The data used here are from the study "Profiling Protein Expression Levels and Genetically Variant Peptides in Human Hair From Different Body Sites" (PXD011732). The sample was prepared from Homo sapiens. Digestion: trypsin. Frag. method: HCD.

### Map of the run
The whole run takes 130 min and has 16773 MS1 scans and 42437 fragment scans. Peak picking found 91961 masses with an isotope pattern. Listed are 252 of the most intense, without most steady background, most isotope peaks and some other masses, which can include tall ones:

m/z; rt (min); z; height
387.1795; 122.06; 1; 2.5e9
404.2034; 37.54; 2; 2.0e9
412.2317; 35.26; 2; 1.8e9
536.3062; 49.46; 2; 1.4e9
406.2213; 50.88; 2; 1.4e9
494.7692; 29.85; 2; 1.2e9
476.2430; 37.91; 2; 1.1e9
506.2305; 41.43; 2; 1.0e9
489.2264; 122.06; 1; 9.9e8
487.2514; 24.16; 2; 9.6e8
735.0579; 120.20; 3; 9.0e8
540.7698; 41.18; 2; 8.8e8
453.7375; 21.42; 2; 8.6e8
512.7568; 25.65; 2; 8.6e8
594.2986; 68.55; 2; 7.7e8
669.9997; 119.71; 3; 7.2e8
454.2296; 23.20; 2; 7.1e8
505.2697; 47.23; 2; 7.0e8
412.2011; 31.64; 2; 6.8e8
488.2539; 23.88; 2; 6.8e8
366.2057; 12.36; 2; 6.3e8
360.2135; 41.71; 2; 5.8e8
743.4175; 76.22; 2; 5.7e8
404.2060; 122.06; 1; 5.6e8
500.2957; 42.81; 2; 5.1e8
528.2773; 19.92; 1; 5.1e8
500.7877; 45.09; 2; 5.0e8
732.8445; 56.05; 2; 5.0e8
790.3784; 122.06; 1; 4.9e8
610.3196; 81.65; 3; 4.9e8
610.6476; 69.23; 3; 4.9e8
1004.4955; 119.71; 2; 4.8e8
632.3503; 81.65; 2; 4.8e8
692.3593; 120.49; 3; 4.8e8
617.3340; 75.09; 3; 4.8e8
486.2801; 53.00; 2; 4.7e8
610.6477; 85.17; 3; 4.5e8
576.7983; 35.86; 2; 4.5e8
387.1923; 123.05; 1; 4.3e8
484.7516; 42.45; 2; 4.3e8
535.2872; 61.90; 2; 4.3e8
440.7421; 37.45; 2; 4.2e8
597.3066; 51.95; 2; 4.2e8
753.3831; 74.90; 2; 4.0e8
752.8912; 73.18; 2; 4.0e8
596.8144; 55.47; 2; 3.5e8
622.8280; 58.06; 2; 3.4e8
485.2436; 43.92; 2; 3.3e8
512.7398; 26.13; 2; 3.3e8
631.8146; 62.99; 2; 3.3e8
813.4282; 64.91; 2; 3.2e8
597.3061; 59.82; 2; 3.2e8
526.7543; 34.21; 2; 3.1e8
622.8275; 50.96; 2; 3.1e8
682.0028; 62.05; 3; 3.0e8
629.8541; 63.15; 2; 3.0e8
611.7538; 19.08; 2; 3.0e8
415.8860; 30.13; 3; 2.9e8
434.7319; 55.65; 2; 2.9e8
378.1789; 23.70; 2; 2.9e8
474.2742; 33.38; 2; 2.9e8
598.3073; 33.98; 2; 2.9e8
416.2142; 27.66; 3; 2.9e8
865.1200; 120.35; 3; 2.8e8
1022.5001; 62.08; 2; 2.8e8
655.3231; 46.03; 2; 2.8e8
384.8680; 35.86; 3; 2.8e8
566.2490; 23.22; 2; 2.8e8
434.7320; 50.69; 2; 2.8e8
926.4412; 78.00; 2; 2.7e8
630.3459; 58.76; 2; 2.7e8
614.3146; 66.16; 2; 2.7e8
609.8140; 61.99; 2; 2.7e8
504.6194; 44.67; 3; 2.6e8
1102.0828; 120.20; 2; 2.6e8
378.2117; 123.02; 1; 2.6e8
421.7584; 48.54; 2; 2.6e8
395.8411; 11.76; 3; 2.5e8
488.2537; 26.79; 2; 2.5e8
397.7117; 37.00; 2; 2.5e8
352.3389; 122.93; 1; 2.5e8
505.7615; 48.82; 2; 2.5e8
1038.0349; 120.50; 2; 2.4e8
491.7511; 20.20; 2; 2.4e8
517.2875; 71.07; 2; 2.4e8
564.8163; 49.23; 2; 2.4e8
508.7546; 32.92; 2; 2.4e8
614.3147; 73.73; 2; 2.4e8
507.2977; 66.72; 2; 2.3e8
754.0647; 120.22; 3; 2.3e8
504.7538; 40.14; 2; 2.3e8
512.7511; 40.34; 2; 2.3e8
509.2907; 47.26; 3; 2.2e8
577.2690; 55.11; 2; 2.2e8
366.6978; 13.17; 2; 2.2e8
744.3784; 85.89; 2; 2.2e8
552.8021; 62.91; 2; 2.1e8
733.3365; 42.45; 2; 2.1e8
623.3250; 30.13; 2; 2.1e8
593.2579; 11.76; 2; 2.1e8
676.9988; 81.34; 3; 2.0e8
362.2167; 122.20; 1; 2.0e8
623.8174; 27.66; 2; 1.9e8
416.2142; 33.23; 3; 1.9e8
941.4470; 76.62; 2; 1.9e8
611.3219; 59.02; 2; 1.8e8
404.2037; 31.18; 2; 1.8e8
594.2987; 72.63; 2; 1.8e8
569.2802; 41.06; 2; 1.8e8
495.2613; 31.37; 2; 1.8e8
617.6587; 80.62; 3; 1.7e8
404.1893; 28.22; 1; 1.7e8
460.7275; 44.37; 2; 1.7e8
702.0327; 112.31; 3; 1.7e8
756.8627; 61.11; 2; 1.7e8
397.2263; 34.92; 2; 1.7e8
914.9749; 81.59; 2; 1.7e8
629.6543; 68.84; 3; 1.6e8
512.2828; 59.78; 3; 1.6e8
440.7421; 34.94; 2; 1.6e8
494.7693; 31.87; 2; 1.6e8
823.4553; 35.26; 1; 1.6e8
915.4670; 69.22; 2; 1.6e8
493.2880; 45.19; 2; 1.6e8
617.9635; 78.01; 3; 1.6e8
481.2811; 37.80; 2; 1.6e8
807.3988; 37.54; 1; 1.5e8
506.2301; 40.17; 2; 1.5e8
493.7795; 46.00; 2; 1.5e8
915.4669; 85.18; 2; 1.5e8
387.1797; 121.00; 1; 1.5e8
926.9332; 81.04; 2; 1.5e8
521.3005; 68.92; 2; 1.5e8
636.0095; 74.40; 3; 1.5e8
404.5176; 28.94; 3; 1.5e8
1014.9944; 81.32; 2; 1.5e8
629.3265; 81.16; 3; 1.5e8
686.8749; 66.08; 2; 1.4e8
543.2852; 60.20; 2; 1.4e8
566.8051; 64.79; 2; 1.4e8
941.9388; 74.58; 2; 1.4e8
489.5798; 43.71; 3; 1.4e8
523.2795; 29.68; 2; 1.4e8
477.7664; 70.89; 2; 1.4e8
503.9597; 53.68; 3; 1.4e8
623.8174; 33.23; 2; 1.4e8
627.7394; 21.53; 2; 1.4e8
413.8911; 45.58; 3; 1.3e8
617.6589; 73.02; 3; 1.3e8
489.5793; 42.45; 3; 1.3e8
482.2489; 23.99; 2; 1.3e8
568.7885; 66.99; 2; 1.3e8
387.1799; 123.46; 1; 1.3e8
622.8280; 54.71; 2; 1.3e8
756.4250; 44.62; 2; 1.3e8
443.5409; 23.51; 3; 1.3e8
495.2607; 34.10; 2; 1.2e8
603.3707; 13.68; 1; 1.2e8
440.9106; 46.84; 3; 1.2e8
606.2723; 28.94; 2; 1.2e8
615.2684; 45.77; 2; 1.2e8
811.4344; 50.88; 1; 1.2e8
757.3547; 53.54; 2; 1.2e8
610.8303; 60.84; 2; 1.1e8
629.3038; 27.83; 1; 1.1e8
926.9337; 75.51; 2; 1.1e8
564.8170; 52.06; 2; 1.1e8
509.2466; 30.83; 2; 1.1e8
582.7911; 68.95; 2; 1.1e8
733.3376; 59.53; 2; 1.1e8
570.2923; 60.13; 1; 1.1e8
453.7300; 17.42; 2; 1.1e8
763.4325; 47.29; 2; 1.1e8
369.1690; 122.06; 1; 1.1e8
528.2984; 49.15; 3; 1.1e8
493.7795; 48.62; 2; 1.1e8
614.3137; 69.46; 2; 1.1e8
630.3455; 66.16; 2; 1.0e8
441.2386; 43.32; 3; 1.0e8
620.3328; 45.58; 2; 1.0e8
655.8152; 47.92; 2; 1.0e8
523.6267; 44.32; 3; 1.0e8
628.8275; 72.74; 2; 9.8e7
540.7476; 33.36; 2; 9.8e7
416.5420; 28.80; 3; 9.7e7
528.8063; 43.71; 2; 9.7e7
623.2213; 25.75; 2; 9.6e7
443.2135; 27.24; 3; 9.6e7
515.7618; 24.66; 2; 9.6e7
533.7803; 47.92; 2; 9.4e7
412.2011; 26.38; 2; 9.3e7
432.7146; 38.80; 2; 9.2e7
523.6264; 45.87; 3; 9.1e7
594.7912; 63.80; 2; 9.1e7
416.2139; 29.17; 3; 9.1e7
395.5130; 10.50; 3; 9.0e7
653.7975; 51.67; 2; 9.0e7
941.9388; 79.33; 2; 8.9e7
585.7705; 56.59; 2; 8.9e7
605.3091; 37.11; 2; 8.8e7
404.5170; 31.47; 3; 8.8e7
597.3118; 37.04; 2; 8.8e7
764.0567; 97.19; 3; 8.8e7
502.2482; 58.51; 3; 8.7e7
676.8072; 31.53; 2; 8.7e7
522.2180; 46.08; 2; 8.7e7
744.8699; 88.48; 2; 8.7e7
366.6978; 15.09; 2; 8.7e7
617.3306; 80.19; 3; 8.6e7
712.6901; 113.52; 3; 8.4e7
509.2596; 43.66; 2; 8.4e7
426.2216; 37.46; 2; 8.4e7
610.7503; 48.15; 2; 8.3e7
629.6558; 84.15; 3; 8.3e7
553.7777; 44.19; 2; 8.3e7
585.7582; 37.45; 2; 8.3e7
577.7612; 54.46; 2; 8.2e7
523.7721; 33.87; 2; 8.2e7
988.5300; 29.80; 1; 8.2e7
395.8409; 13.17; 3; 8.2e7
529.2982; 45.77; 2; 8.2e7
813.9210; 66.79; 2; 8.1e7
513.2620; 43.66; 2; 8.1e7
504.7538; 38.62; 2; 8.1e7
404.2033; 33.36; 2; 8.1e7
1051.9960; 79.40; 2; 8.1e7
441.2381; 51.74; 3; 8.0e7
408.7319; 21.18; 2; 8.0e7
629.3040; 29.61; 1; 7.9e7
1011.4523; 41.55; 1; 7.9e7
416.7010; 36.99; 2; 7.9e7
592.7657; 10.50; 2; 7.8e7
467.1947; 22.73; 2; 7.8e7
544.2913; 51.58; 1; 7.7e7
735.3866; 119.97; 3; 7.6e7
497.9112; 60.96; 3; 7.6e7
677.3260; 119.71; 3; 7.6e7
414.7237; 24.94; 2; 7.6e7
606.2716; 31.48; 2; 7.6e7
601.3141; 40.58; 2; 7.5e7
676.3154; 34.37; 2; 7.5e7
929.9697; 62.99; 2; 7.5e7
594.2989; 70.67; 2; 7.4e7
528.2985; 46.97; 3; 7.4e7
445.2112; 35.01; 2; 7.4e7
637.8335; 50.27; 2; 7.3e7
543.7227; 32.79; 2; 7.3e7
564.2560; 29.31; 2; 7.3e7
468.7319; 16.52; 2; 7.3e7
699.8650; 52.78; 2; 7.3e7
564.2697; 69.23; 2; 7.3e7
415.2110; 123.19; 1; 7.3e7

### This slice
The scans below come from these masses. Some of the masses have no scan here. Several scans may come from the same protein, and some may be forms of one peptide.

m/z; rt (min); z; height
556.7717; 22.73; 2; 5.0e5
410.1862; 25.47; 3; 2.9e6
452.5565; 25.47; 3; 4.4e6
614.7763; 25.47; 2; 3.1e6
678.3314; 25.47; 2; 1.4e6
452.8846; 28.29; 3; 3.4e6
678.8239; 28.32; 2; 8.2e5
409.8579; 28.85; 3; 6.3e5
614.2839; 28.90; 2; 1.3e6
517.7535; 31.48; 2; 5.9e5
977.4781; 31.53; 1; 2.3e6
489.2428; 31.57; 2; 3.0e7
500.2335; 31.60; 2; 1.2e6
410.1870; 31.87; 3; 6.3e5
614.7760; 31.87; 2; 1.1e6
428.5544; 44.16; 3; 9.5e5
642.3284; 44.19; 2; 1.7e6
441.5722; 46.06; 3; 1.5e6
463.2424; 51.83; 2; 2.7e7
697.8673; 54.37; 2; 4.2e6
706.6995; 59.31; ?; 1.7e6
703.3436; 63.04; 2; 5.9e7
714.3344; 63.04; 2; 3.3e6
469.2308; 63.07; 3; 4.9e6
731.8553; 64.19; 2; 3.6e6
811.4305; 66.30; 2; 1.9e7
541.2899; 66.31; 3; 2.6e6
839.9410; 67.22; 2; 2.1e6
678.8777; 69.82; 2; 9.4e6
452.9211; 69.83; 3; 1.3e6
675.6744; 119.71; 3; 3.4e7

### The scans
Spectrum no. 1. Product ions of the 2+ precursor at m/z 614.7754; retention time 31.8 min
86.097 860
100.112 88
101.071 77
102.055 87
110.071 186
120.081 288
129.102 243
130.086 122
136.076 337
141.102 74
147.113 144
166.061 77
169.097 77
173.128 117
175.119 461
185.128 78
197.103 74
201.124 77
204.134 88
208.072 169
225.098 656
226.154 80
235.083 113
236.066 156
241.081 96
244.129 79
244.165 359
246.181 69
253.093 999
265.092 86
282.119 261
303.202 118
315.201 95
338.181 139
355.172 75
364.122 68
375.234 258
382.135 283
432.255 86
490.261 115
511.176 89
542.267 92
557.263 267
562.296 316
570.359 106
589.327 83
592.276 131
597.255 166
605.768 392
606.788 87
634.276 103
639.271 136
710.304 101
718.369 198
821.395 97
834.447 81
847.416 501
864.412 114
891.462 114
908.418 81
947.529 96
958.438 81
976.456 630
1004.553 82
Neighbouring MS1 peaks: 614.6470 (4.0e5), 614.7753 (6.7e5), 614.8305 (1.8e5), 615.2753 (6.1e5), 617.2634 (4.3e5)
First choice: N(+0.98)HEEEVN(+0.98)SLR
P(correct): 99%
From: Keratin, type I cuticular Ha5 (KRT35, Q92764) (or a close relative)
Peak labels:
| m/z | ion |
|---|---|
| 86.097 | imm. L/I |
| 102.055 | imm. E |
| 110.071 | imm. H |
| 173.128 | int(SL-CO) |
| 175.119 | y1 |
| 201.124 | int(SL) |
| 225.098 | a2 |
| 235.083 | b2-H2O |
| 236.066 | b2-NH3 |
| 253.093 | b2 |
| 364.122 | b3-H2O |
| 375.234 | y3 |
| 382.135 | b3 |
| 490.261 | y4 |
| 511.176 | b4 |
| 557.263 | y9 2+ |
| 589.327 | y5 |
| 605.768 | precursor-H2O 2+ |
| 718.369 | y6 |
| 847.416 | y7 |
| 958.438 | y8-H2O |
| 976.456 | y8 |

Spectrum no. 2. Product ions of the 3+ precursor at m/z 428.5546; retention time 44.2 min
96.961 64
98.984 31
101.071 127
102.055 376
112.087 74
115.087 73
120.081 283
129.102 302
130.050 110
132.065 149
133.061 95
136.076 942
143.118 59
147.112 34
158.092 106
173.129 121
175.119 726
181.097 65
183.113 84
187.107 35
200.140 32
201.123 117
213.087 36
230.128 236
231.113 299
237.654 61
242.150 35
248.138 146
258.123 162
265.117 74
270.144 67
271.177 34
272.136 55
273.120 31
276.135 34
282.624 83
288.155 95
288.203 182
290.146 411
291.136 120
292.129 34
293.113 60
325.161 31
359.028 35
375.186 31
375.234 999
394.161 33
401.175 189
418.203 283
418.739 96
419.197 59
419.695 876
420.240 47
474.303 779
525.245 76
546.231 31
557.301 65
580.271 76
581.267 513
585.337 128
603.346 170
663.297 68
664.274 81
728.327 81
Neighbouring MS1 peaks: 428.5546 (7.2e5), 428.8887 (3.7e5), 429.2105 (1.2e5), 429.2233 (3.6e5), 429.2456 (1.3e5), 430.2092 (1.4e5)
First choice: TK(+58.01)YETEVSLR
P(correct): 75%
Could also be: none of these (25%)
From: Keratin, type I cuticular Ha5 (KRT35, Q92764) (or a close relative), if the peptide is right
Peak labels:
| m/z | ion |
|---|---|
| 102.055 | imm. E |
| 112.087 | imm. R-NH3 |
| 136.076 | imm. Y |
| 158.092 | y1-NH3 |
| 173.129 | int(SL-CO) |
| 175.119 | y1 |
| 183.113 | int(SL-H2O) |
| 187.107 | int(VS) |
| 201.123 | int(SL) |
| 237.654 | y4 2+ |
| 265.117 | int(YE-CO) |
| 270.144 | b2-H2O |
| 271.177 | y2-NH3 |
| 288.155 | b2 |
| 288.203 | y2 |
| 293.113 | int(YE) |
| 375.234 | y3 |
| 394.161 | int(YET) |
| 474.303 | y4 |
| 585.337 | y5-H2O |
| 603.346 | y5 |
| 663.297 | b5-H2O |

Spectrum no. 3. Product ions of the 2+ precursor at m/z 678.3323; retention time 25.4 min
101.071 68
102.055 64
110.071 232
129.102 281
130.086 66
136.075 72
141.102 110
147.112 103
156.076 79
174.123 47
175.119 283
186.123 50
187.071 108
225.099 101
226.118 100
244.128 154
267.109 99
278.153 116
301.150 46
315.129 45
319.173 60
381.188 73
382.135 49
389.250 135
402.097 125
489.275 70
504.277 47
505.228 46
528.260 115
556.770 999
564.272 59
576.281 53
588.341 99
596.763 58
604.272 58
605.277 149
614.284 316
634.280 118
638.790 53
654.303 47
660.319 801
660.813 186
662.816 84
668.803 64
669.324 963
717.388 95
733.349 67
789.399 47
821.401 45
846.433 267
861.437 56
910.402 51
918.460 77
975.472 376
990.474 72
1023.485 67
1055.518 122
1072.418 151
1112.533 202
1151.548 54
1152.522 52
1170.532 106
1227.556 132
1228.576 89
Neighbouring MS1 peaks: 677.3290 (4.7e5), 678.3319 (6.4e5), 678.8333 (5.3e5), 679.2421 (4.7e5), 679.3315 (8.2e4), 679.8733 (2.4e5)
First choice: KN(+0.98)HEEEVNSLR
P(correct): 99%
From: Keratin, type I cuticular Ha5 (KRT35, Q92764) (or a close relative)
Peak labels:
| m/z | ion |
|---|---|
| 102.055 | imm. E |
| 110.071 | imm. H |
| 175.119 | y1 |
| 226.118 | b2-H2O |
| 244.128 | b2 |
| 267.109 | int(HE) |
| 301.150 | int(VNS) |
| 381.188 | b3 |
| 382.135 | int(N(+0.98)HE) |
| 489.275 | y4 |
| 556.770 | y9 2+ |
| 588.341 | y5 |
| 605.277 | y10-H2O 2+ |
| 614.284 | y10 2+ |
| 669.324 | precursor-H2O 2+ |
| 717.388 | y6 |
| 846.433 | y7 |
| 975.472 | y8 |
| 1112.533 | y9 |
| 1227.556 | y10 |

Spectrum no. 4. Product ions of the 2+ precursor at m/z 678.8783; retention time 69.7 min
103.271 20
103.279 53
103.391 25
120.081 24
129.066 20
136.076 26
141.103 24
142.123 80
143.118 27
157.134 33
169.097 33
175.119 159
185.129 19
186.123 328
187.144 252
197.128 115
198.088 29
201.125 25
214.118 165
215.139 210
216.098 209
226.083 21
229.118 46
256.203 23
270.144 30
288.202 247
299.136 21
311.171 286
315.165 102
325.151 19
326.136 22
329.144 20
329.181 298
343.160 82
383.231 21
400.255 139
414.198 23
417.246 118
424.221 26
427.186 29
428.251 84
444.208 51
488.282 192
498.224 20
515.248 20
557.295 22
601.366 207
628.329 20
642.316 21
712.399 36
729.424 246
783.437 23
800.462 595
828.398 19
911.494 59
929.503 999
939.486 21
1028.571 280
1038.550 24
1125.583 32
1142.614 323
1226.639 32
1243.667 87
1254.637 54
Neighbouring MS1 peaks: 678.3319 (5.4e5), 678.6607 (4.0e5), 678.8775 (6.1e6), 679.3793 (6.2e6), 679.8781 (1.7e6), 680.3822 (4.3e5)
First choice: ITNVEAQLAEIR
P(correct): 99%
From: Keratin, type I cuticular Ha5 (KRT35, Q92764) (or a close relative)
Peak labels:
| m/z | ion |
|---|---|
| 157.134 | int(LA-CO) |
| 175.119 | y1 |
| 185.129 | int(LA) |
| 186.123 | int(NV-CO) |
| 187.144 | a2 |
| 197.128 | b2-H2O |
| 198.088 | int(TN-H2O) |
| 201.125 | int(VE-CO) |
| 214.118 | int(NV) |
| 215.139 | b2 |
| 216.098 | int(TN) |
| 229.118 | int(VE) |
| 288.202 | y2 |
| 311.171 | b3-H2O |
| 315.165 | int(TNV) |
| 325.151 | int(NVE-H2O) |
| 329.144 | int(EAQ) |
| 329.181 | b3 |
| 343.160 | int(NVE) |
| 400.255 | a4 |
| 414.198 | int(NVEA) |
| 417.246 | y3 |
| 428.251 | b4 |
| 444.208 | int(TNVE) |
| 488.282 | y4 |
| 557.295 | b5 |
| 601.366 | y5 |
| 628.329 | b6 |
| 712.399 | y6-NH3 |
| 729.424 | y6 |
| 783.437 | y7-NH3 |
| 800.462 | y7 |
| 911.494 | y8-H2O |
| 929.503 | y8 |
| 1028.571 | y9 |
| 1125.583 | y10-NH3 |
| 1142.614 | y10 |
| 1226.639 | y11-NH3 |
| 1243.667 | y11 |

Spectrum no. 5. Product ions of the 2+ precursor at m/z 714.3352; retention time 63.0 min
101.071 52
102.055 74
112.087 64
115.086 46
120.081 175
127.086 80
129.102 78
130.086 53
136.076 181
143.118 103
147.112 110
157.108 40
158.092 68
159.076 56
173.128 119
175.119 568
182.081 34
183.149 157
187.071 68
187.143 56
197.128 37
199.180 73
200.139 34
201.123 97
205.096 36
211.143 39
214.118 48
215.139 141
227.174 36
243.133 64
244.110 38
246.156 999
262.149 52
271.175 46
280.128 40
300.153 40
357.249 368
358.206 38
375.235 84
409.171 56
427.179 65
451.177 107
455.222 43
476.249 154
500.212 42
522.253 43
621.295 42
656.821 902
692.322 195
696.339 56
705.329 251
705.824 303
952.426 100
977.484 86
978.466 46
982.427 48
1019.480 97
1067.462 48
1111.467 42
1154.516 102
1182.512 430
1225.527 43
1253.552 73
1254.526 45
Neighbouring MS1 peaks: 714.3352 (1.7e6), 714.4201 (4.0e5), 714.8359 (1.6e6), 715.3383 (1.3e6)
First choice: DALESTLAETEAR and a sodium ion in place of a proton (+21.982 Da), position not fixed by the fragments
P(correct): 85%
Could also be: none of these (15%)
From: Keratin, type I cuticular Ha5 (KRT35, Q92764) (or a close relative)
Peak labels:
| m/z | ion |
|---|---|
| 102.055 | imm. E |
| 112.087 | imm. R-NH3 |
| 157.108 | y1-H2O |
| 158.092 | y1-NH3 |
| 159.076 | a2 |
| 175.119 | y1 |
| 187.071 | b2 |
| 187.143 | int(TL-CO) |
| 197.128 | int(TL-H2O) |
| 215.139 | int(TL) |
| 246.156 | y2 |
| 300.153 | b3 |
| 451.177 | b4 |
| 476.249 | y4 |
| 621.295 | y11 2+ |
| 656.821 | y12 2+ |
| 705.329 | precursor-H2O 2+ |
| 705.824 | precursor-NH3 2+ |
| 952.426 | b9 |
| 977.484 | y9 |
| 1111.467 | y10-NH3 |
| 1154.516 | a11 |
| 1182.512 | b11 |
| 1253.552 | b12 |

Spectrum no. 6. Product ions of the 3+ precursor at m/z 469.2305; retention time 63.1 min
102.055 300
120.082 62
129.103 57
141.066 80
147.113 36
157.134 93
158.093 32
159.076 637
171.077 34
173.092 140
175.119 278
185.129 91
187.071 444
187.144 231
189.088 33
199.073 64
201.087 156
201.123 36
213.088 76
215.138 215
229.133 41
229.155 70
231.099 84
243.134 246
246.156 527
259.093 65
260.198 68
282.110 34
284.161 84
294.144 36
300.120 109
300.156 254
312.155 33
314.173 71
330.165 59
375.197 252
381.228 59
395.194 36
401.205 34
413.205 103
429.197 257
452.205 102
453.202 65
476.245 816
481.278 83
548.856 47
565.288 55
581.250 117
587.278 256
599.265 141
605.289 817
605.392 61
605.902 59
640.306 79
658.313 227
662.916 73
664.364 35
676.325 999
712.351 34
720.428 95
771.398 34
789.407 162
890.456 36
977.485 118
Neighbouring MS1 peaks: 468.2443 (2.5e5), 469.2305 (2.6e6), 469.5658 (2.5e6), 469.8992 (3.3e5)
Against scan 5, this peptide measures about 21.99 Da lighter. Shared peaks include that scan's b2, b3, y1, y2, y4 and y9. Moved by the same mass: scan 5's b4 to 429.197.
First choice: DALESTLAETEAR
P(correct): 99%
From: Keratin, type I cuticular Ha5 (KRT35, Q92764) (or a close relative)
Peak labels:
| m/z | ion |
|---|---|
| 102.055 | imm. E |
| 157.134 | int(AL-CO) |
| 158.093 | y1-NH3 |
| 159.076 | a2 |
| 171.077 | int(ST-H2O) |
| 173.092 | int(AE-CO) |
| 175.119 | y1 |
| 185.129 | int(AL) |
| 187.071 | b2 |
| 187.144 | int(TL-CO) |
| 189.088 | int(ST) |
| 201.087 | int(AE) |
| 213.088 | int(ET-H2O) |
| 215.138 | int(TL) |
| 231.099 | int(ET) |
| 243.134 | int(LE) |
| 246.156 | y2 |
| 294.144 | y5-H2O 2+ |
| 300.156 | b3 |
| 312.155 | int(LES-H2O) |
| 314.173 | int(ALE) |
| 330.165 | int(LES) |
| 375.197 | y3 |
| 401.205 | a4 |
| 429.197 | b4 |
| 476.245 | y4 |
| 587.278 | y5-H2O |
| 599.265 | b6-H2O |
| 605.289 | y5 |
| 658.313 | y6-H2O |
| 676.325 | y6 |
| 712.351 | b7-H2O |
| 771.398 | y7-H2O |
| 789.407 | y7 |
| 890.456 | y8 |
| 977.485 | y9 |

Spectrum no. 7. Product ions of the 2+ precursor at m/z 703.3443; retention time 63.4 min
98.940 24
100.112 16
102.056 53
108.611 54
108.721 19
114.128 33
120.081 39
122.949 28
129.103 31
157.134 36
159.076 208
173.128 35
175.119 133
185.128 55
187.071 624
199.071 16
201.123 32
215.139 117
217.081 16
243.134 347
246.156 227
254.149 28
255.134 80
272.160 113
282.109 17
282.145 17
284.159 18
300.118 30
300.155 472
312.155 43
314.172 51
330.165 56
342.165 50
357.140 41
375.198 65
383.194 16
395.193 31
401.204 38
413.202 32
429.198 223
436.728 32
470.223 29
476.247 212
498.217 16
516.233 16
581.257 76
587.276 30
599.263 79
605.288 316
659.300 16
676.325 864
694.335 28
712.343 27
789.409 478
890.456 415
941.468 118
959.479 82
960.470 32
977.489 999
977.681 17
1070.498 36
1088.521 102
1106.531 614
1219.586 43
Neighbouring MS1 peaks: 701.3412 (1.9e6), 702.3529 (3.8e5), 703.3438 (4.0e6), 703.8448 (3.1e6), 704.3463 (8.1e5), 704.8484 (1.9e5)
The same neutral mass as scan 6, at another charge and at about the same time. Shared peaks include that scan's y2, y3, y4, y5, y6, y7, y8 and y9.
First choice: DALESTLAETEAR
P(correct): 99%
From: Keratin, type I cuticular Ha5 (KRT35, Q92764) (or a close relative)
Peak labels:
| m/z | ion |
|---|---|
| 102.056 | imm. E |
| 157.134 | int(AL-CO) |
| 159.076 | a2 |
| 175.119 | y1 |
| 185.128 | int(AL) |
| 187.071 | b2 |
| 199.071 | int(ES-H2O) |
| 215.139 | int(TL) |
| 217.081 | int(ES) |
| 243.134 | int(LE) |
| 246.156 | y2 |
| 272.160 | a3 |
| 282.145 | b3-H2O |
| 300.155 | b3 |
| 312.155 | int(LES-H2O) |
| 314.172 | int(ALE) |
| 330.165 | int(LES) |
| 375.198 | y3 |
| 401.204 | a4 |
| 429.198 | b4 |
| 436.728 | y8-H2O 2+ |
| 476.247 | y4 |
| 498.217 | b5-H2O |
| 516.233 | b5 |
| 587.276 | y5-H2O |
| 599.263 | b6-H2O |
| 605.288 | y5 |
| 659.300 | y6-NH3 |
| 676.325 | y6 |
| 694.335 | precursor-H2O 2+ |
| 789.409 | y7 |
| 890.456 | y8 |
| 959.479 | y9-H2O |
| 960.470 | y9-NH3 |
| 977.489 | y9 |
| 1088.521 | y10-H2O |
| 1106.531 | y10 |

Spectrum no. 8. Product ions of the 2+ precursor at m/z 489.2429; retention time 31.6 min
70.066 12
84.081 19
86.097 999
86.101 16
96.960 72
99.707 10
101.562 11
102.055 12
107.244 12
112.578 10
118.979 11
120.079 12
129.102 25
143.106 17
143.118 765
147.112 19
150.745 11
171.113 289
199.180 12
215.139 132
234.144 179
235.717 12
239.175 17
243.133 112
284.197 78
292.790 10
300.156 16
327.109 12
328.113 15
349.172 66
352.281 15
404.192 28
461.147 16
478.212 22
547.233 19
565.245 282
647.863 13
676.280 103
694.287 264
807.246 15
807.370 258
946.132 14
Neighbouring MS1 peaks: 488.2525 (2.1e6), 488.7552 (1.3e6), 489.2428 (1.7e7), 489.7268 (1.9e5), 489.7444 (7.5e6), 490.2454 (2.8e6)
First choice: GLLESEDSK
P(correct): 99%
From: Keratin, type I cuticular Ha5 (KRT35, Q92764) (or a close relative)
Peak labels:
| m/z | ion |
|---|---|
| 84.081 | imm. K-NH3 |
| 86.097 | imm. L/I |
| 102.055 | imm. E |
| 129.102 | y1-H2O |
| 143.118 | a2 |
| 147.112 | y1 |
| 171.113 | b2 |
| 215.139 | int(LE-CO) |
| 234.144 | y2 |
| 243.133 | int(LE) |
| 284.197 | b3 |
| 349.172 | y3 |
| 404.192 | y7 2+ |
| 461.147 | int(ESED) |
| 478.212 | y4 |
| 547.233 | y5-H2O |
| 565.245 | y5 |
| 676.280 | y6-H2O |
| 694.287 | y6 |
| 807.370 | y7 |

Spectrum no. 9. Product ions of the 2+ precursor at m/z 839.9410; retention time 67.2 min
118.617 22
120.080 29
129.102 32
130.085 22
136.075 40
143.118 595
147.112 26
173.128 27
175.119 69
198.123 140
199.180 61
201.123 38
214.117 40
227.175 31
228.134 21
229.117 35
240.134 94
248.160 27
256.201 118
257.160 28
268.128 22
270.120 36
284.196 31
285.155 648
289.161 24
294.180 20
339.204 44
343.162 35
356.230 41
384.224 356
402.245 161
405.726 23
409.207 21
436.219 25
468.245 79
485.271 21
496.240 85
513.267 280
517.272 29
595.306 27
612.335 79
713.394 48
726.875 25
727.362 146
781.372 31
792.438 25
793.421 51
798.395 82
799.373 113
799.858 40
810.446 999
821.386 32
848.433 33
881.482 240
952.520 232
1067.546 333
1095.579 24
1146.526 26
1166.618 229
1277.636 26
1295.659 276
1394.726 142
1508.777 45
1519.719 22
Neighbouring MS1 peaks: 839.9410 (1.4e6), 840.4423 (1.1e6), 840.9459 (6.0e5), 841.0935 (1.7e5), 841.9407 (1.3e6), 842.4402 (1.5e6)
First choice: (+57.02)-LNVEVDAAPPVDLNR
P(correct): 85%
Could also be: none of these (15%)
From: Keratin, type I cuticular Ha5 (KRT35, Q92764) (or a close relative)
Peak labels:
| m/z | ion |
|---|---|
| 143.118 | a1 |
| 175.119 | y1 |
| 201.123 | int(VE-CO) |
| 214.117 | int(NV) |
| 228.134 | int(LN) |
| 229.117 | int(VE) |
| 240.134 | int(AAP) |
| 257.160 | a2 |
| 268.128 | b2-NH3 |
| 285.155 | b2 |
| 289.161 | y2 |
| 294.180 | int(PPV) |
| 343.162 | int(NVE) |
| 356.230 | a3 |
| 384.224 | b3 |
| 402.245 | y3 |
| 405.726 | y7 2+ |
| 409.207 | int(PPVD) |
| 485.271 | a4 |
| 496.240 | b4-NH3 |
| 513.267 | b4 |
| 517.272 | y4 |
| 595.306 | b5-NH3 |
| 612.335 | b5 |
| 713.394 | y6 |
| 727.362 | b6 |
| 781.372 | b7-NH3 |
| 792.438 | y7-H2O |
| 793.421 | y7-NH3 |
| 798.395 | b7 |
| 810.446 | y7 |
| 881.482 | y8 |
| 952.520 | y9 |
| 1067.546 | y10 |
| 1166.618 | y11 |
| 1277.636 | b12 |
| 1295.659 | y12 |
| 1394.726 | y13 |
| 1508.777 | y14 |

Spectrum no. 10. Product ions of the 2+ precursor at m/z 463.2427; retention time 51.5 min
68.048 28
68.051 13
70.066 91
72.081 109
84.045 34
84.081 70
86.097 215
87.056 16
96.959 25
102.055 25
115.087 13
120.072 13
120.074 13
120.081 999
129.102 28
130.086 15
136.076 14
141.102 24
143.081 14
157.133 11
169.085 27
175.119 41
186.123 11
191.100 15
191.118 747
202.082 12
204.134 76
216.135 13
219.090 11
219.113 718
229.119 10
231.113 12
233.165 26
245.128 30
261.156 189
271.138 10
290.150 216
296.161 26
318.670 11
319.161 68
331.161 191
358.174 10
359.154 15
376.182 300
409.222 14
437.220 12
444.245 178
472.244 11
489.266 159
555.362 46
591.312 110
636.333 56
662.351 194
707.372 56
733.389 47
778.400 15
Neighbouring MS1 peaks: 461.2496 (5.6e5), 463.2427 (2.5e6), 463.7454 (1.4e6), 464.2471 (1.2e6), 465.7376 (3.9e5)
First choice: FDILFN(+0.98)R
P(correct): 45%
Could also be: none of these (55%)
From: CWF19-like protein 1 (CWF19L1, Q69YN2), if the peptide is right
Peak labels:
| m/z | ion |
|---|---|
| 86.097 | imm. L/I |
| 120.081 | imm. F |
| 175.119 | y1 |
| 358.174 | b3-H2O |
| 376.182 | b3 |
| 489.266 | b4 |
| 636.333 | b5 |
| 778.400 | y6 |

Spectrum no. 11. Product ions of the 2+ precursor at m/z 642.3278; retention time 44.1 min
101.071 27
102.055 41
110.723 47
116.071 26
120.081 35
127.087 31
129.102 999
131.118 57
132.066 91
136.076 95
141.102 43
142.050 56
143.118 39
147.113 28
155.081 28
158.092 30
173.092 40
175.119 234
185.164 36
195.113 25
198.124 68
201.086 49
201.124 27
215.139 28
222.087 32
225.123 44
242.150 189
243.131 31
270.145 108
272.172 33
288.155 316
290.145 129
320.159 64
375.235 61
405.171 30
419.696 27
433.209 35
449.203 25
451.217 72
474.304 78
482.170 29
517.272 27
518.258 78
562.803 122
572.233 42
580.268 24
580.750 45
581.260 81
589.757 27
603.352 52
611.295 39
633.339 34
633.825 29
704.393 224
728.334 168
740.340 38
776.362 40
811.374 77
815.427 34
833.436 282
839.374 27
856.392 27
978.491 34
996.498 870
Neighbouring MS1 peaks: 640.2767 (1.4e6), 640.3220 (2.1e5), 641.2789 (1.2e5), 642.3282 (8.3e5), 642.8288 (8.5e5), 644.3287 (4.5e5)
First choice: TK(+58.01)YETEVSLR
P(correct): 60%
Could also be: none of these (40%)
From: Keratin, type I cuticular Ha5 (KRT35, Q92764) (or a close relative), if the peptide is right
Peak labels:
| m/z | ion |
|---|---|
| 102.055 | imm. E |
| 136.076 | imm. Y |
| 158.092 | y1-NH3 |
| 175.119 | y1 |
| 201.124 | int(SL) |
| 270.145 | b2-H2O |
| 288.155 | b2 |
| 375.235 | y3 |
| 433.209 | b3-H2O |
| 451.217 | b3 |
| 474.304 | y4 |
| 704.393 | y6 |
| 815.427 | y7-H2O |
| 833.436 | y7 |
| 978.491 | y8-H2O |
| 996.498 | y8 |

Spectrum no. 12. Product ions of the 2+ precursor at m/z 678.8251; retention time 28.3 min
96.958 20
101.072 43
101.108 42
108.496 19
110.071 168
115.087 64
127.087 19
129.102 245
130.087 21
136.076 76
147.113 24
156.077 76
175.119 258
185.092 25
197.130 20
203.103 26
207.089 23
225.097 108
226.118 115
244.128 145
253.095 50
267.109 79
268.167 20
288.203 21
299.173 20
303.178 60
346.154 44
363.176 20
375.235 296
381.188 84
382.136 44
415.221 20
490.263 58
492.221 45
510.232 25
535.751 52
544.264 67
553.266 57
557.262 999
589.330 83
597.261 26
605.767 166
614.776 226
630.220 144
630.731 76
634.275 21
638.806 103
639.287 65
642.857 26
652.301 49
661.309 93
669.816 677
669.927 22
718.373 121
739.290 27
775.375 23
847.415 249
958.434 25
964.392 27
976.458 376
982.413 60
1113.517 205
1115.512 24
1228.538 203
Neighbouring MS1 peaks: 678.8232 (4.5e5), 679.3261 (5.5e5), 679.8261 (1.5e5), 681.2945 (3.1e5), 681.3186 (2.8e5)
Relative to scan 3, the neutral mass is about 0.99 Da heavier. Recurring here: scan 3's b2, b3 and y1. Shifted by that mass: scan 3's y4 to 490.263, y5 to 589.330, y6 to 718.373, y7 to 847.415, y8 to 976.458.
First choice: KN(+0.98)HEEEVN(+0.98)SLR
P(correct): 99%
From: Keratin, type I cuticular Ha5 (KRT35, Q92764) (or a close relative)
Peak labels:
| m/z | ion |
|---|---|
| 101.108 | a1 |
| 110.071 | imm. H |
| 175.119 | y1 |
| 225.097 | int(N(+0.98)H-CO) |
| 226.118 | b2-H2O |
| 244.128 | b2 |
| 253.095 | int(N(+0.98)H) |
| 267.109 | int(HE) |
| 288.203 | y2 |
| 363.176 | b3-H2O |
| 375.235 | y3 |
| 381.188 | b3 |
| 382.136 | int(N(+0.98)HE) |
| 415.221 | int(VN(+0.98)SL) |
| 490.263 | y4 |
| 492.221 | b4-H2O |
| 510.232 | b4 |
| 557.262 | y9 2+ |
| 589.330 | y5 |
| 605.767 | y10-H2O 2+ |
| 614.776 | y10 2+ |
| 669.816 | precursor-H2O 2+ |
| 718.373 | y6 |
| 847.415 | y7 |
| 964.392 | b8-H2O |
| 976.458 | y8 |
| 982.413 | b8 |
| 1113.517 | y9 |
| 1228.538 | y10 |

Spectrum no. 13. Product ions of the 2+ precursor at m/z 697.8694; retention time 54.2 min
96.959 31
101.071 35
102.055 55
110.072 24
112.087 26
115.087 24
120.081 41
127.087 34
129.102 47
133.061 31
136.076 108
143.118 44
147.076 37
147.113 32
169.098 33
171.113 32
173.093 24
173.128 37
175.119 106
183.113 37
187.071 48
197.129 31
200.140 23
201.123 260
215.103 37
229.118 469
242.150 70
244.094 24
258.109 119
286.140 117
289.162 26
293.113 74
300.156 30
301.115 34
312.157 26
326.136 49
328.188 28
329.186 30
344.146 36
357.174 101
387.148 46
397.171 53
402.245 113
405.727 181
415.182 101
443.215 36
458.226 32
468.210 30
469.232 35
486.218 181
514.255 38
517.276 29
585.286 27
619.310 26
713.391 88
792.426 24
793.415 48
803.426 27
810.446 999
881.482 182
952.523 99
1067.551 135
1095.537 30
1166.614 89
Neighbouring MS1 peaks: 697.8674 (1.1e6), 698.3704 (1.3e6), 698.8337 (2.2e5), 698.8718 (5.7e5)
Compared with scan 9, this peptide measures about 284.14 Da lighter. Shared peaks include scan 9's y4, y6, y7, y7 2+, y8, y9, y10 and y11. Shifted by that mass: scan 9's b4 to 229.118 (b2 here), b5 to 328.188 (b3 here), b6 to 443.215 (b4 here), b7 to 514.255 (b5 here).
First choice: VEVDAAPPVDLNR
P(correct): 99%
From: Keratin, type I cuticular Ha5 (KRT35, Q92764) (or a close relative)
Peak labels:
| m/z | ion |
|---|---|
| 102.055 | imm. E |
| 112.087 | imm. R-NH3 |
| 169.098 | int(AP) |
| 175.119 | y1 |
| 187.071 | int(DA) |
| 197.129 | int(PV) |
| 201.123 | a2 |
| 215.103 | int(VD) |
| 229.118 | b2 |
| 258.109 | int(DAA) |
| 286.140 | int(VDA) |
| 289.162 | y2 |
| 312.157 | int(PVD) |
| 326.136 | int(EVD-H2O) |
| 328.188 | b3 |
| 344.146 | int(EVD) |
| 357.174 | int(VDAA) |
| 402.245 | y3 |
| 405.727 | y7 2+ |
| 415.182 | int(EVDA) |
| 443.215 | b4 |
| 514.255 | b5 |
| 517.276 | y4 |
| 585.286 | b6 |
| 713.391 | y6 |
| 792.426 | y7-H2O |
| 793.415 | y7-NH3 |
| 810.446 | y7 |
| 881.482 | y8 |
| 952.523 | y9 |
| 1067.551 | y10 |
| 1166.614 | y11 |

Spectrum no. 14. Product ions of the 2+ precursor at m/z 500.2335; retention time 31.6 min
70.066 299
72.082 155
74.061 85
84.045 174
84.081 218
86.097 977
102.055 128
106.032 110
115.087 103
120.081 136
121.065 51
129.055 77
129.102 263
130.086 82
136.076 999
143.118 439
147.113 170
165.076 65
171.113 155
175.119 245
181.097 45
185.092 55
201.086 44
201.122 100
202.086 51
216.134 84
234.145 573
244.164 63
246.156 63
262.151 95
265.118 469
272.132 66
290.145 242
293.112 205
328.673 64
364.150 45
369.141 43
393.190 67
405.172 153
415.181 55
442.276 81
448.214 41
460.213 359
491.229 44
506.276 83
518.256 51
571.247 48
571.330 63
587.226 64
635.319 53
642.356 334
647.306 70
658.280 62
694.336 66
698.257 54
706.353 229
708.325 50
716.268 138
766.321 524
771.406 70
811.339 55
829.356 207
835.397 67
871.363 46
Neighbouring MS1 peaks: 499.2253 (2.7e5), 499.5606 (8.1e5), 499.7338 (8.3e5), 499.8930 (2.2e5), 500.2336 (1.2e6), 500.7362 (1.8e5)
Against scan 8, this peptide measures about 21.98 Da heavier. Shared peaks include that scan's b2, y1 and y2. Moved by the same mass, divided by the ion's charge: scan 8's y5 to 587.226, y6 to 716.268, y7 to 829.356, y7 2+ to 415.181.
First choice: GLLESEDSK + a sodium ion in place of a proton (+21.982 Da) (site open)
P(correct): 90%
From: Keratin, type I cuticular Ha5 (KRT35, Q92764) (or a close relative)
Peak labels:
| m/z | ion |
|---|---|
| 84.045 | imm. E-H2O |
| 84.081 | imm. K-NH3 |
| 86.097 | imm. L/I |
| 102.055 | imm. E |
| 129.102 | y1-H2O |
| 130.086 | y1-NH3 |
| 143.118 | a2 |
| 147.113 | y1 |
| 171.113 | b2 |
| 216.134 | y2-H2O |
| 234.145 | y2 |
| 415.181 | y7 2+ |
| 491.229 | precursor-H2O 2+ |
| 587.226 | y5 |
| 698.257 | y6-H2O |
| 716.268 | y6 |
| 766.321 | b7 |
| 811.339 | y7-H2O |
| 829.356 | y7 |

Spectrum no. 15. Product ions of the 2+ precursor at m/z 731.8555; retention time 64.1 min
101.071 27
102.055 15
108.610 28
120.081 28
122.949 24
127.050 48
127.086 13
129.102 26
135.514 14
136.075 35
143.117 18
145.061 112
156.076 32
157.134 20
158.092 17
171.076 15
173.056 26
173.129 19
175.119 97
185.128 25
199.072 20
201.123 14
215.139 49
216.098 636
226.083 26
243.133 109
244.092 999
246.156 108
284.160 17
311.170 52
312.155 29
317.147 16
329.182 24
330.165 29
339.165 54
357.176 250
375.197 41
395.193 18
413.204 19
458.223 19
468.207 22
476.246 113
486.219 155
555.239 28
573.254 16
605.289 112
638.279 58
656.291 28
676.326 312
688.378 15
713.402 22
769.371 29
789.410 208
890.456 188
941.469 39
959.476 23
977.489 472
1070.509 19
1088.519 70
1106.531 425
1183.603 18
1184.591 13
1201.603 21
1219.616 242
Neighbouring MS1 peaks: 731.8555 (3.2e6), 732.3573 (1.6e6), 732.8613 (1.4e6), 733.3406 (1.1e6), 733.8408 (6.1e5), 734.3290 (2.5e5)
Relative to scan 7, the neutral mass is about 57.02 Da heavier. Recurring here: that scan's y3, y4, y5, y6, y7, y8, y9 and y10. Moved by the same mass: that scan's b2 to 244.092, b3 to 357.176, b4 to 486.219, b5 to 573.254.
First choice: D(+57.02)ALESTLAETEAR
P(correct): 55%
Could also be: (+57.02)-DALESTLAETEAR (35%)
Positional isomers that this scan does not fully resolve.
From: Keratin, type I cuticular Ha5 (KRT35, Q92764) (or a close relative)
Peak labels for the leading candidate:
| m/z | ion |
|---|---|
| 102.055 | imm. E |
| 145.061 | a1 |
| 157.134 | int(AL-CO) |
| 158.092 | y1-NH3 |
| 175.119 | y1 |
| 185.128 | int(AL) |
| 215.139 | int(TL) |
| 216.098 | a2 |
| 226.083 | b2-H2O |
| 243.133 | int(LE) |
| 244.092 | b2 |
| 246.156 | y2 |
| 312.155 | int(LES-H2O) |
| 329.182 | a3 |
| 330.165 | int(LES) |
| 339.165 | b3-H2O |
| 357.176 | b3 |
| 375.197 | y3 |
| 458.223 | a4 |
| 468.207 | b4-H2O |
| 476.246 | y4 |
| 486.219 | b4 |
| 555.239 | b5-H2O |
| 573.254 | b5 |
| 605.289 | y5 |
| 656.291 | b6-H2O |
| 676.326 | y6 |
| 769.371 | b7-H2O |
| 789.410 | y7 |
| 890.456 | y8 |
| 959.476 | y9-H2O |
| 977.489 | y9 |
| 1070.509 | b10-H2O |
| 1088.519 | b10 |
| 1106.531 | y10 |
| 1201.603 | y11-H2O |
| 1219.616 | y11 |

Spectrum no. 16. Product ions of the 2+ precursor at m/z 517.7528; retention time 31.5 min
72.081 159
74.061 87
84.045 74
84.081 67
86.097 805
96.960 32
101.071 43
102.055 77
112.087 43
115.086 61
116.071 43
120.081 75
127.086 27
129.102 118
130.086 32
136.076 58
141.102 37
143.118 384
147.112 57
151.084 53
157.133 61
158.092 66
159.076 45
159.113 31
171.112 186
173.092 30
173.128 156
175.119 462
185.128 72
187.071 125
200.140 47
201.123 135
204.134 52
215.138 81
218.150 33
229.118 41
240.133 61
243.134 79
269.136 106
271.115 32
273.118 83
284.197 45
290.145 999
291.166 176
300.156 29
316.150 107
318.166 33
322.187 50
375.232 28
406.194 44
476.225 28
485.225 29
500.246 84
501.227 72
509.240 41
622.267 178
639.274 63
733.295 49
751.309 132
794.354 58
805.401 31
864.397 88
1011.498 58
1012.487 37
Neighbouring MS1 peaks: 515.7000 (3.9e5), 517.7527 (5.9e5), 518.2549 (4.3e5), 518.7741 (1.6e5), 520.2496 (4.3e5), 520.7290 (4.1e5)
First choice: not identified

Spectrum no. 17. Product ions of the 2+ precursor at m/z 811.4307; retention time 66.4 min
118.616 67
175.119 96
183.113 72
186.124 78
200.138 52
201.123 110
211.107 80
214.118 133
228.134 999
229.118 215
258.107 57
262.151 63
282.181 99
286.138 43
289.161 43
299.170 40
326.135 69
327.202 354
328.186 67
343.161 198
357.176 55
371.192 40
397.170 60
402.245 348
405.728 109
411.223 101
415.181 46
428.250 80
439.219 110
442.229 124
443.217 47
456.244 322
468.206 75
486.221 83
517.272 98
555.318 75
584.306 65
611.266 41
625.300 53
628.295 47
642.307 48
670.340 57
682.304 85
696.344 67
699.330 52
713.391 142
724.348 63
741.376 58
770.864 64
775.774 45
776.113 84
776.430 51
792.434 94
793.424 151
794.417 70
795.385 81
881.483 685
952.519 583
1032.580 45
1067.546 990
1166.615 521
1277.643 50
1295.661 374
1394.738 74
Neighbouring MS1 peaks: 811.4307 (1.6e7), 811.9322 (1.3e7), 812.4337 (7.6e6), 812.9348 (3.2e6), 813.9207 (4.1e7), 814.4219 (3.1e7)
Against scan 9, this peptide measures about 57.02 Da lighter. The peaks in common include that scan's y4, y6, y7 2+, y8, y9, y10, y11 and y12. Moved by the same mass: that scan's b2 to 228.134, b3 to 327.202, b4 to 456.244, b5 to 555.318, b6 to 670.340.
First choice: LNVEVDAAPPVDLNR
P(correct): 99%
From: Keratin, type I cuticular Ha5 (KRT35, Q92764) (or a close relative)
Peak labels:
| m/z | ion |
|---|---|
| 175.119 | y1 |
| 186.124 | int(NV-CO) |
| 200.138 | a2 |
| 201.123 | int(VE-CO) |
| 211.107 | b2-NH3 |
| 214.118 | int(NV) |
| 228.134 | b2 |
| 229.118 | int(VE) |
| 258.107 | int(DAA) |
| 286.138 | int(VDA) |
| 289.161 | y2 |
| 327.202 | b3 |
| 328.186 | int(VEV) |
| 343.161 | int(NVE) |
| 357.176 | int(VDAA) |
| 402.245 | y3 |
| 405.728 | y7 2+ |
| 415.181 | int(EVDA) |
| 428.250 | a4 |
| 439.219 | b4-NH3 |
| 442.229 | int(NVEV) |
| 443.217 | int(VEVD) |
| 456.244 | b4 |
| 517.272 | y4 |
| 555.318 | b5 |
| 670.340 | b6 |
| 713.391 | y6 |
| 724.348 | b7-NH3 |
| 741.376 | b7 |
| 792.434 | y7-H2O |
| 793.424 | y7-NH3 |
| 795.385 | b8-NH3 |
| 881.483 | y8 |
| 952.519 | y9 |
| 1067.546 | y10 |
| 1166.615 | y11 |
| 1277.643 | y12-H2O |
| 1295.661 | y12 |

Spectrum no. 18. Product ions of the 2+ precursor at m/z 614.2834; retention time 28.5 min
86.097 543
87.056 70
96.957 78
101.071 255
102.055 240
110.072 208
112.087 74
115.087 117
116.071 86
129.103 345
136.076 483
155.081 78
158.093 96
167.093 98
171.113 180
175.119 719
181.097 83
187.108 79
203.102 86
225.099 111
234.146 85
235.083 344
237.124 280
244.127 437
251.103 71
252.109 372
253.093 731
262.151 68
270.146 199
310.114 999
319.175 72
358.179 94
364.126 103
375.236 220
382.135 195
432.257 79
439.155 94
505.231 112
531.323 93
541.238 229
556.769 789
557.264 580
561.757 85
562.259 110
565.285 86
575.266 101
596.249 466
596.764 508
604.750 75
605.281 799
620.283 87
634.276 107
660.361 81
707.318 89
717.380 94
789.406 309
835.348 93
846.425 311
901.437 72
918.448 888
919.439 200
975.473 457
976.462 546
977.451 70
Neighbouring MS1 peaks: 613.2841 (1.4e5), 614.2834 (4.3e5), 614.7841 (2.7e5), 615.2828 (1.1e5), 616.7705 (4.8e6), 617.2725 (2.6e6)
Relative to scan 1, the neutral mass is about 0.98 Da lighter. The peaks in common include that scan's b2, b3, y1 and y3. Shifted by that mass, divided by the ion's charge: scan 1's y6 to 717.380, y7 to 846.425, y8 to 975.473, y9 2+ to 556.769.
First choice: N(+0.98)HEEEVNSLR
P(correct): 95%
From: Keratin, type I cuticular Ha5 (KRT35, Q92764) (or a close relative)
Peak labels:
| m/z | ion |
|---|---|
| 86.097 | imm. L/I |
| 87.056 | imm. N |
| 102.055 | imm. E |
| 110.072 | imm. H |
| 112.087 | imm. R-NH3 |
| 158.093 | y1-NH3 |
| 175.119 | y1 |
| 225.099 | a2 |
| 235.083 | b2-H2O |
| 253.093 | b2 |
| 364.126 | b3-H2O |
| 375.236 | y3 |
| 382.135 | b3 |
| 556.769 | y9 2+ |
| 605.281 | precursor-H2O 2+ |
| 717.380 | y6 |
| 846.425 | y7 |
| 975.473 | y8 |

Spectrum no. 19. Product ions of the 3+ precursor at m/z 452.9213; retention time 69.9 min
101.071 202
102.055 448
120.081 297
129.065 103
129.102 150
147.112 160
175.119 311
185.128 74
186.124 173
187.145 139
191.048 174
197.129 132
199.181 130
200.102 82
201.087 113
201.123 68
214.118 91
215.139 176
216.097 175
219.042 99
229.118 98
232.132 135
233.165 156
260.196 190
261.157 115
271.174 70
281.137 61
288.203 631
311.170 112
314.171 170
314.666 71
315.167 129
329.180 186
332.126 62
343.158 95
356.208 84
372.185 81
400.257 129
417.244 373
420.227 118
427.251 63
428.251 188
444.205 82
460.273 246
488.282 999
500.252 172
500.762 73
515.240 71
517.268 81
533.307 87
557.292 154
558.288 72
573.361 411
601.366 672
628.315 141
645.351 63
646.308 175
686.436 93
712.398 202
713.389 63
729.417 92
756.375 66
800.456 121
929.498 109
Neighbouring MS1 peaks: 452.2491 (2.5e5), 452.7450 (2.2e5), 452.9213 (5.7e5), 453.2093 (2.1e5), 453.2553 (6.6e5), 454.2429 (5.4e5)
The same neutral mass as scan 4, in a different charge state and at about the same time. The peaks in common include scan 4's y1, y2, y3, y4, y5, y6, y7 and y8.
First choice: ITNVEAQLAEIR
P(correct): 99%
From: Keratin, type I cuticular Ha5 (KRT35, Q92764) (or a close relative)
Peak labels:
| m/z | ion |
|---|---|
| 101.071 | imm. Q |
| 102.055 | imm. E |
| 175.119 | y1 |
| 185.128 | int(LA) |
| 186.124 | int(NV-CO) |
| 187.145 | a2 |
| 197.129 | b2-H2O |
| 200.102 | int(AQ) |
| 201.087 | int(EA) |
| 201.123 | int(VE-CO) |
| 214.118 | int(NV) |
| 215.139 | b2 |
| 216.097 | int(TN) |
| 229.118 | int(VE) |
| 271.174 | y2-NH3 |
| 288.203 | y2 |
| 311.170 | b3-H2O |
| 314.171 | int(LAE) |
| 315.167 | int(TNV) |
| 329.180 | b3 |
| 343.158 | int(NVE) |
| 356.208 | y6-H2O 2+ |
| 400.257 | a4 |
| 417.244 | y3 |
| 428.251 | b4 |
| 444.205 | int(TNVE) |
| 488.282 | y4 |
| 557.292 | b5 |
| 601.366 | y5 |
| 712.398 | y6-NH3 |
| 729.417 | y6 |
| 756.375 | b7 |
| 800.456 | y7 |
| 929.498 | y8 |

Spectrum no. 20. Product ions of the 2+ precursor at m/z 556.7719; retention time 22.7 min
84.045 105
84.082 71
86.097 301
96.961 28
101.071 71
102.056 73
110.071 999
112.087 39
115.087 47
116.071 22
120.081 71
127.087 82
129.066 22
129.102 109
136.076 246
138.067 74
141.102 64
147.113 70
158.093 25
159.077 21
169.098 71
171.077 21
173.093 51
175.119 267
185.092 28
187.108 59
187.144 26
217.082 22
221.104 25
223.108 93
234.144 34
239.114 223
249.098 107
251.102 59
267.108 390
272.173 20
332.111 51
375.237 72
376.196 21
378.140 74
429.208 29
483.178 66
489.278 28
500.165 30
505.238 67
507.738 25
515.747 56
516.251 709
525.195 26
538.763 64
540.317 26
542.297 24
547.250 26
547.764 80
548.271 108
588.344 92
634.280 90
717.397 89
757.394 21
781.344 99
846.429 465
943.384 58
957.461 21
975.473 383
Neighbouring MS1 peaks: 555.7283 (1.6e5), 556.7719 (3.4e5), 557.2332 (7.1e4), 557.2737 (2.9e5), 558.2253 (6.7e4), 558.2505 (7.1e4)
Against scan 18, the neutral mass is about 115.02 Da lighter. Recurring here: scan 18's y1, y3, y6, y7 and y8. Moved by the same mass: scan 18's b3 to 267.108 (b2 here).
First choice: HEEEVNSLR
P(correct): 99%
From: Keratin, type I cuticular Ha5 (KRT35, Q92764) (or a close relative)
Peak labels:
| m/z | ion |
|---|---|
| 84.045 | imm. E-H2O |
| 86.097 | imm. L/I |
| 102.056 | imm. E |
| 110.071 | imm. H |
| 112.087 | imm. R-NH3 |
| 158.093 | y1-NH3 |
| 175.119 | y1 |
| 239.114 | a2 |
| 249.098 | b2-H2O |
| 267.108 | b2 |
| 375.237 | y3 |
| 378.140 | b3-H2O |
| 489.278 | y4 |
| 525.195 | b4 |
| 547.764 | precursor-H2O 2+ |
| 588.344 | y5 |
| 717.397 | y6 |
| 846.429 | y7 |
| 957.461 | y8-H2O |
| 975.473 | y8 |

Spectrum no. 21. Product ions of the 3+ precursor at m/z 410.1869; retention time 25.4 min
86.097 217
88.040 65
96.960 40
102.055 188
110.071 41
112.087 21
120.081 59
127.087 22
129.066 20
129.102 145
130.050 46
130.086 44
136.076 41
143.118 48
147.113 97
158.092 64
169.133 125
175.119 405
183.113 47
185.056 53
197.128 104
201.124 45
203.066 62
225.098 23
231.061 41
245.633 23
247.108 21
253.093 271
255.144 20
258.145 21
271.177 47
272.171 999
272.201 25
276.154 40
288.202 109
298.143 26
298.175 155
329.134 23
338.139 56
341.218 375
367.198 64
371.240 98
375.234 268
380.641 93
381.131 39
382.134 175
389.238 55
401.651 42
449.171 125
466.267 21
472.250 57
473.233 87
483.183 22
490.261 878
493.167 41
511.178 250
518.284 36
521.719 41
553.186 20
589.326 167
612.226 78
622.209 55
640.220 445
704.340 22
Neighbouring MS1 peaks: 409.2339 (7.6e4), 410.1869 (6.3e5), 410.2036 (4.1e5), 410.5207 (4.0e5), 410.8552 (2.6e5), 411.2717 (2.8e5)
The same neutral mass as scan 1, in a different charge state, but 6 min earlier. Recurring here: that scan's b2, b3, b4, y1, y3, y4 and y5.
First choice: N(+0.98)HEEEVN(+0.98)SLR
P(correct): 99%
From: Keratin, type I cuticular Ha5 (KRT35, Q92764) (or a close relative)
Peak labels:
| m/z | ion |
|---|---|
| 86.097 | imm. L/I |
| 88.040 | a1 |
| 102.055 | imm. E |
| 110.071 | imm. H |
| 112.087 | imm. R-NH3 |
| 158.092 | y1-NH3 |
| 175.119 | y1 |
| 183.113 | int(SL-H2O) |
| 185.056 | int(N(+0.98)S-H2O) |
| 201.124 | int(SL) |
| 203.066 | int(N(+0.98)S) |
| 225.098 | a2 |
| 245.633 | y4 2+ |
| 253.093 | b2 |
| 271.177 | y2-NH3 |
| 288.202 | y2 |
| 375.234 | y3 |
| 382.134 | b3 |
| 472.250 | y4-H2O |
| 473.233 | y4-NH3 |
| 483.183 | a4 |
| 490.261 | y4 |
| 493.167 | b4-H2O |
| 511.178 | b4 |
| 589.326 | y5 |
| 612.226 | a5 |
| 622.209 | b5-H2O |
| 640.220 | b5 |

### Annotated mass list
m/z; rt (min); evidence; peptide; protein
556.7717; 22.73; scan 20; HEEEVNSLR; KRT35 (or a close relative)
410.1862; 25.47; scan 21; N(+0.98)HEEEVN(+0.98)SLR; KRT35 (or a close relative)
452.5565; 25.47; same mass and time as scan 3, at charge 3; KN(+0.98)HEEEVNSLR; KRT35 (or a close relative)
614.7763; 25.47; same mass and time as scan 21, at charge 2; N(+0.98)HEEEVN(+0.98)SLR; KRT35 (or a close relative)
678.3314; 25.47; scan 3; KN(+0.98)HEEEVNSLR; KRT35 (or a close relative)
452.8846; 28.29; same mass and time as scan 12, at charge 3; KN(+0.98)HEEEVN(+0.98)SLR; KRT35 (or a close relative)
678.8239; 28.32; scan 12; KN(+0.98)HEEEVN(+0.98)SLR; KRT35 (or a close relative)
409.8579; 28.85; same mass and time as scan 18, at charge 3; N(+0.98)HEEEVNSLR; KRT35 (or a close relative)
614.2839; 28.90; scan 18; N(+0.98)HEEEVNSLR; KRT35 (or a close relative)
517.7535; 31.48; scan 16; no label; -
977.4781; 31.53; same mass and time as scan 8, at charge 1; GLLESEDSK; KRT35 (or a close relative)
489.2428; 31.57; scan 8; GLLESEDSK; KRT35 (or a close relative)
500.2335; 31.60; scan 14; GLLESEDSK, carrying a sodium ion in place of a proton (+21.982 Da) at an undetermined site; KRT35 (or a close relative)
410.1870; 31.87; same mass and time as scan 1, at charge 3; N(+0.98)HEEEVN(+0.98)SLR; KRT35 (or a close relative)
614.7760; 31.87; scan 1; N(+0.98)HEEEVN(+0.98)SLR; KRT35 (or a close relative)
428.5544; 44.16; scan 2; TK(+58.01)YETEVSLR (uncertain); KRT35 (or a close relative), if the peptide is right
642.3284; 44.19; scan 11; TK(+58.01)YETEVSLR (uncertain); KRT35 (or a close relative), if the peptide is right
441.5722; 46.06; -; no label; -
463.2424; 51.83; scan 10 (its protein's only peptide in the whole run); FDILFN(+0.98)R (only a guess); CWF19L1, if the peptide is right (rests on one peptide)
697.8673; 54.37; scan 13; VEVDAAPPVDLNR; KRT35 (or a close relative)
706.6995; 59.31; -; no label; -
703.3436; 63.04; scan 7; DALESTLAETEAR; KRT35 (or a close relative)
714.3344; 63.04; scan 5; DALESTLAETEAR and a sodium ion in place of a proton (+21.982 Da), position not fixed by the fragments; KRT35 (or a close relative)
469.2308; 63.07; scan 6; DALESTLAETEAR; KRT35 (or a close relative)
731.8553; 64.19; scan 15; D(+57.02)ALESTLAETEAR (site uncertain); KRT35 (or a close relative)
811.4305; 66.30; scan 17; LNVEVDAAPPVDLNR; KRT35 (or a close relative)
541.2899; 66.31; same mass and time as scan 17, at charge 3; LNVEVDAAPPVDLNR; KRT35 (or a close relative)
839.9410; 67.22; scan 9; (+57.02)-LNVEVDAAPPVDLNR; KRT35 (or a close relative)
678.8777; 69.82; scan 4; ITNVEAQLAEIR; KRT35 (or a close relative)
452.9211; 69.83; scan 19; ITNVEAQLAEIR; KRT35 (or a close relative)
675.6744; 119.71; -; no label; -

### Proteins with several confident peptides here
- Scans 1, 3, 4, 5, 6, 7, 8, 9, 12, 13, 14, 15, 17, 18, 19, 20 and 21: 8 peptides of Keratin, type I cuticular Ha5 (KRT35, Q92764). These scans cover residues 233-243, 250-264, 335-347, 359-370 and 399-407 of its 455 residues. 1 of the peptides could also come from a close relative. Scans 2 and 11 may belong here too.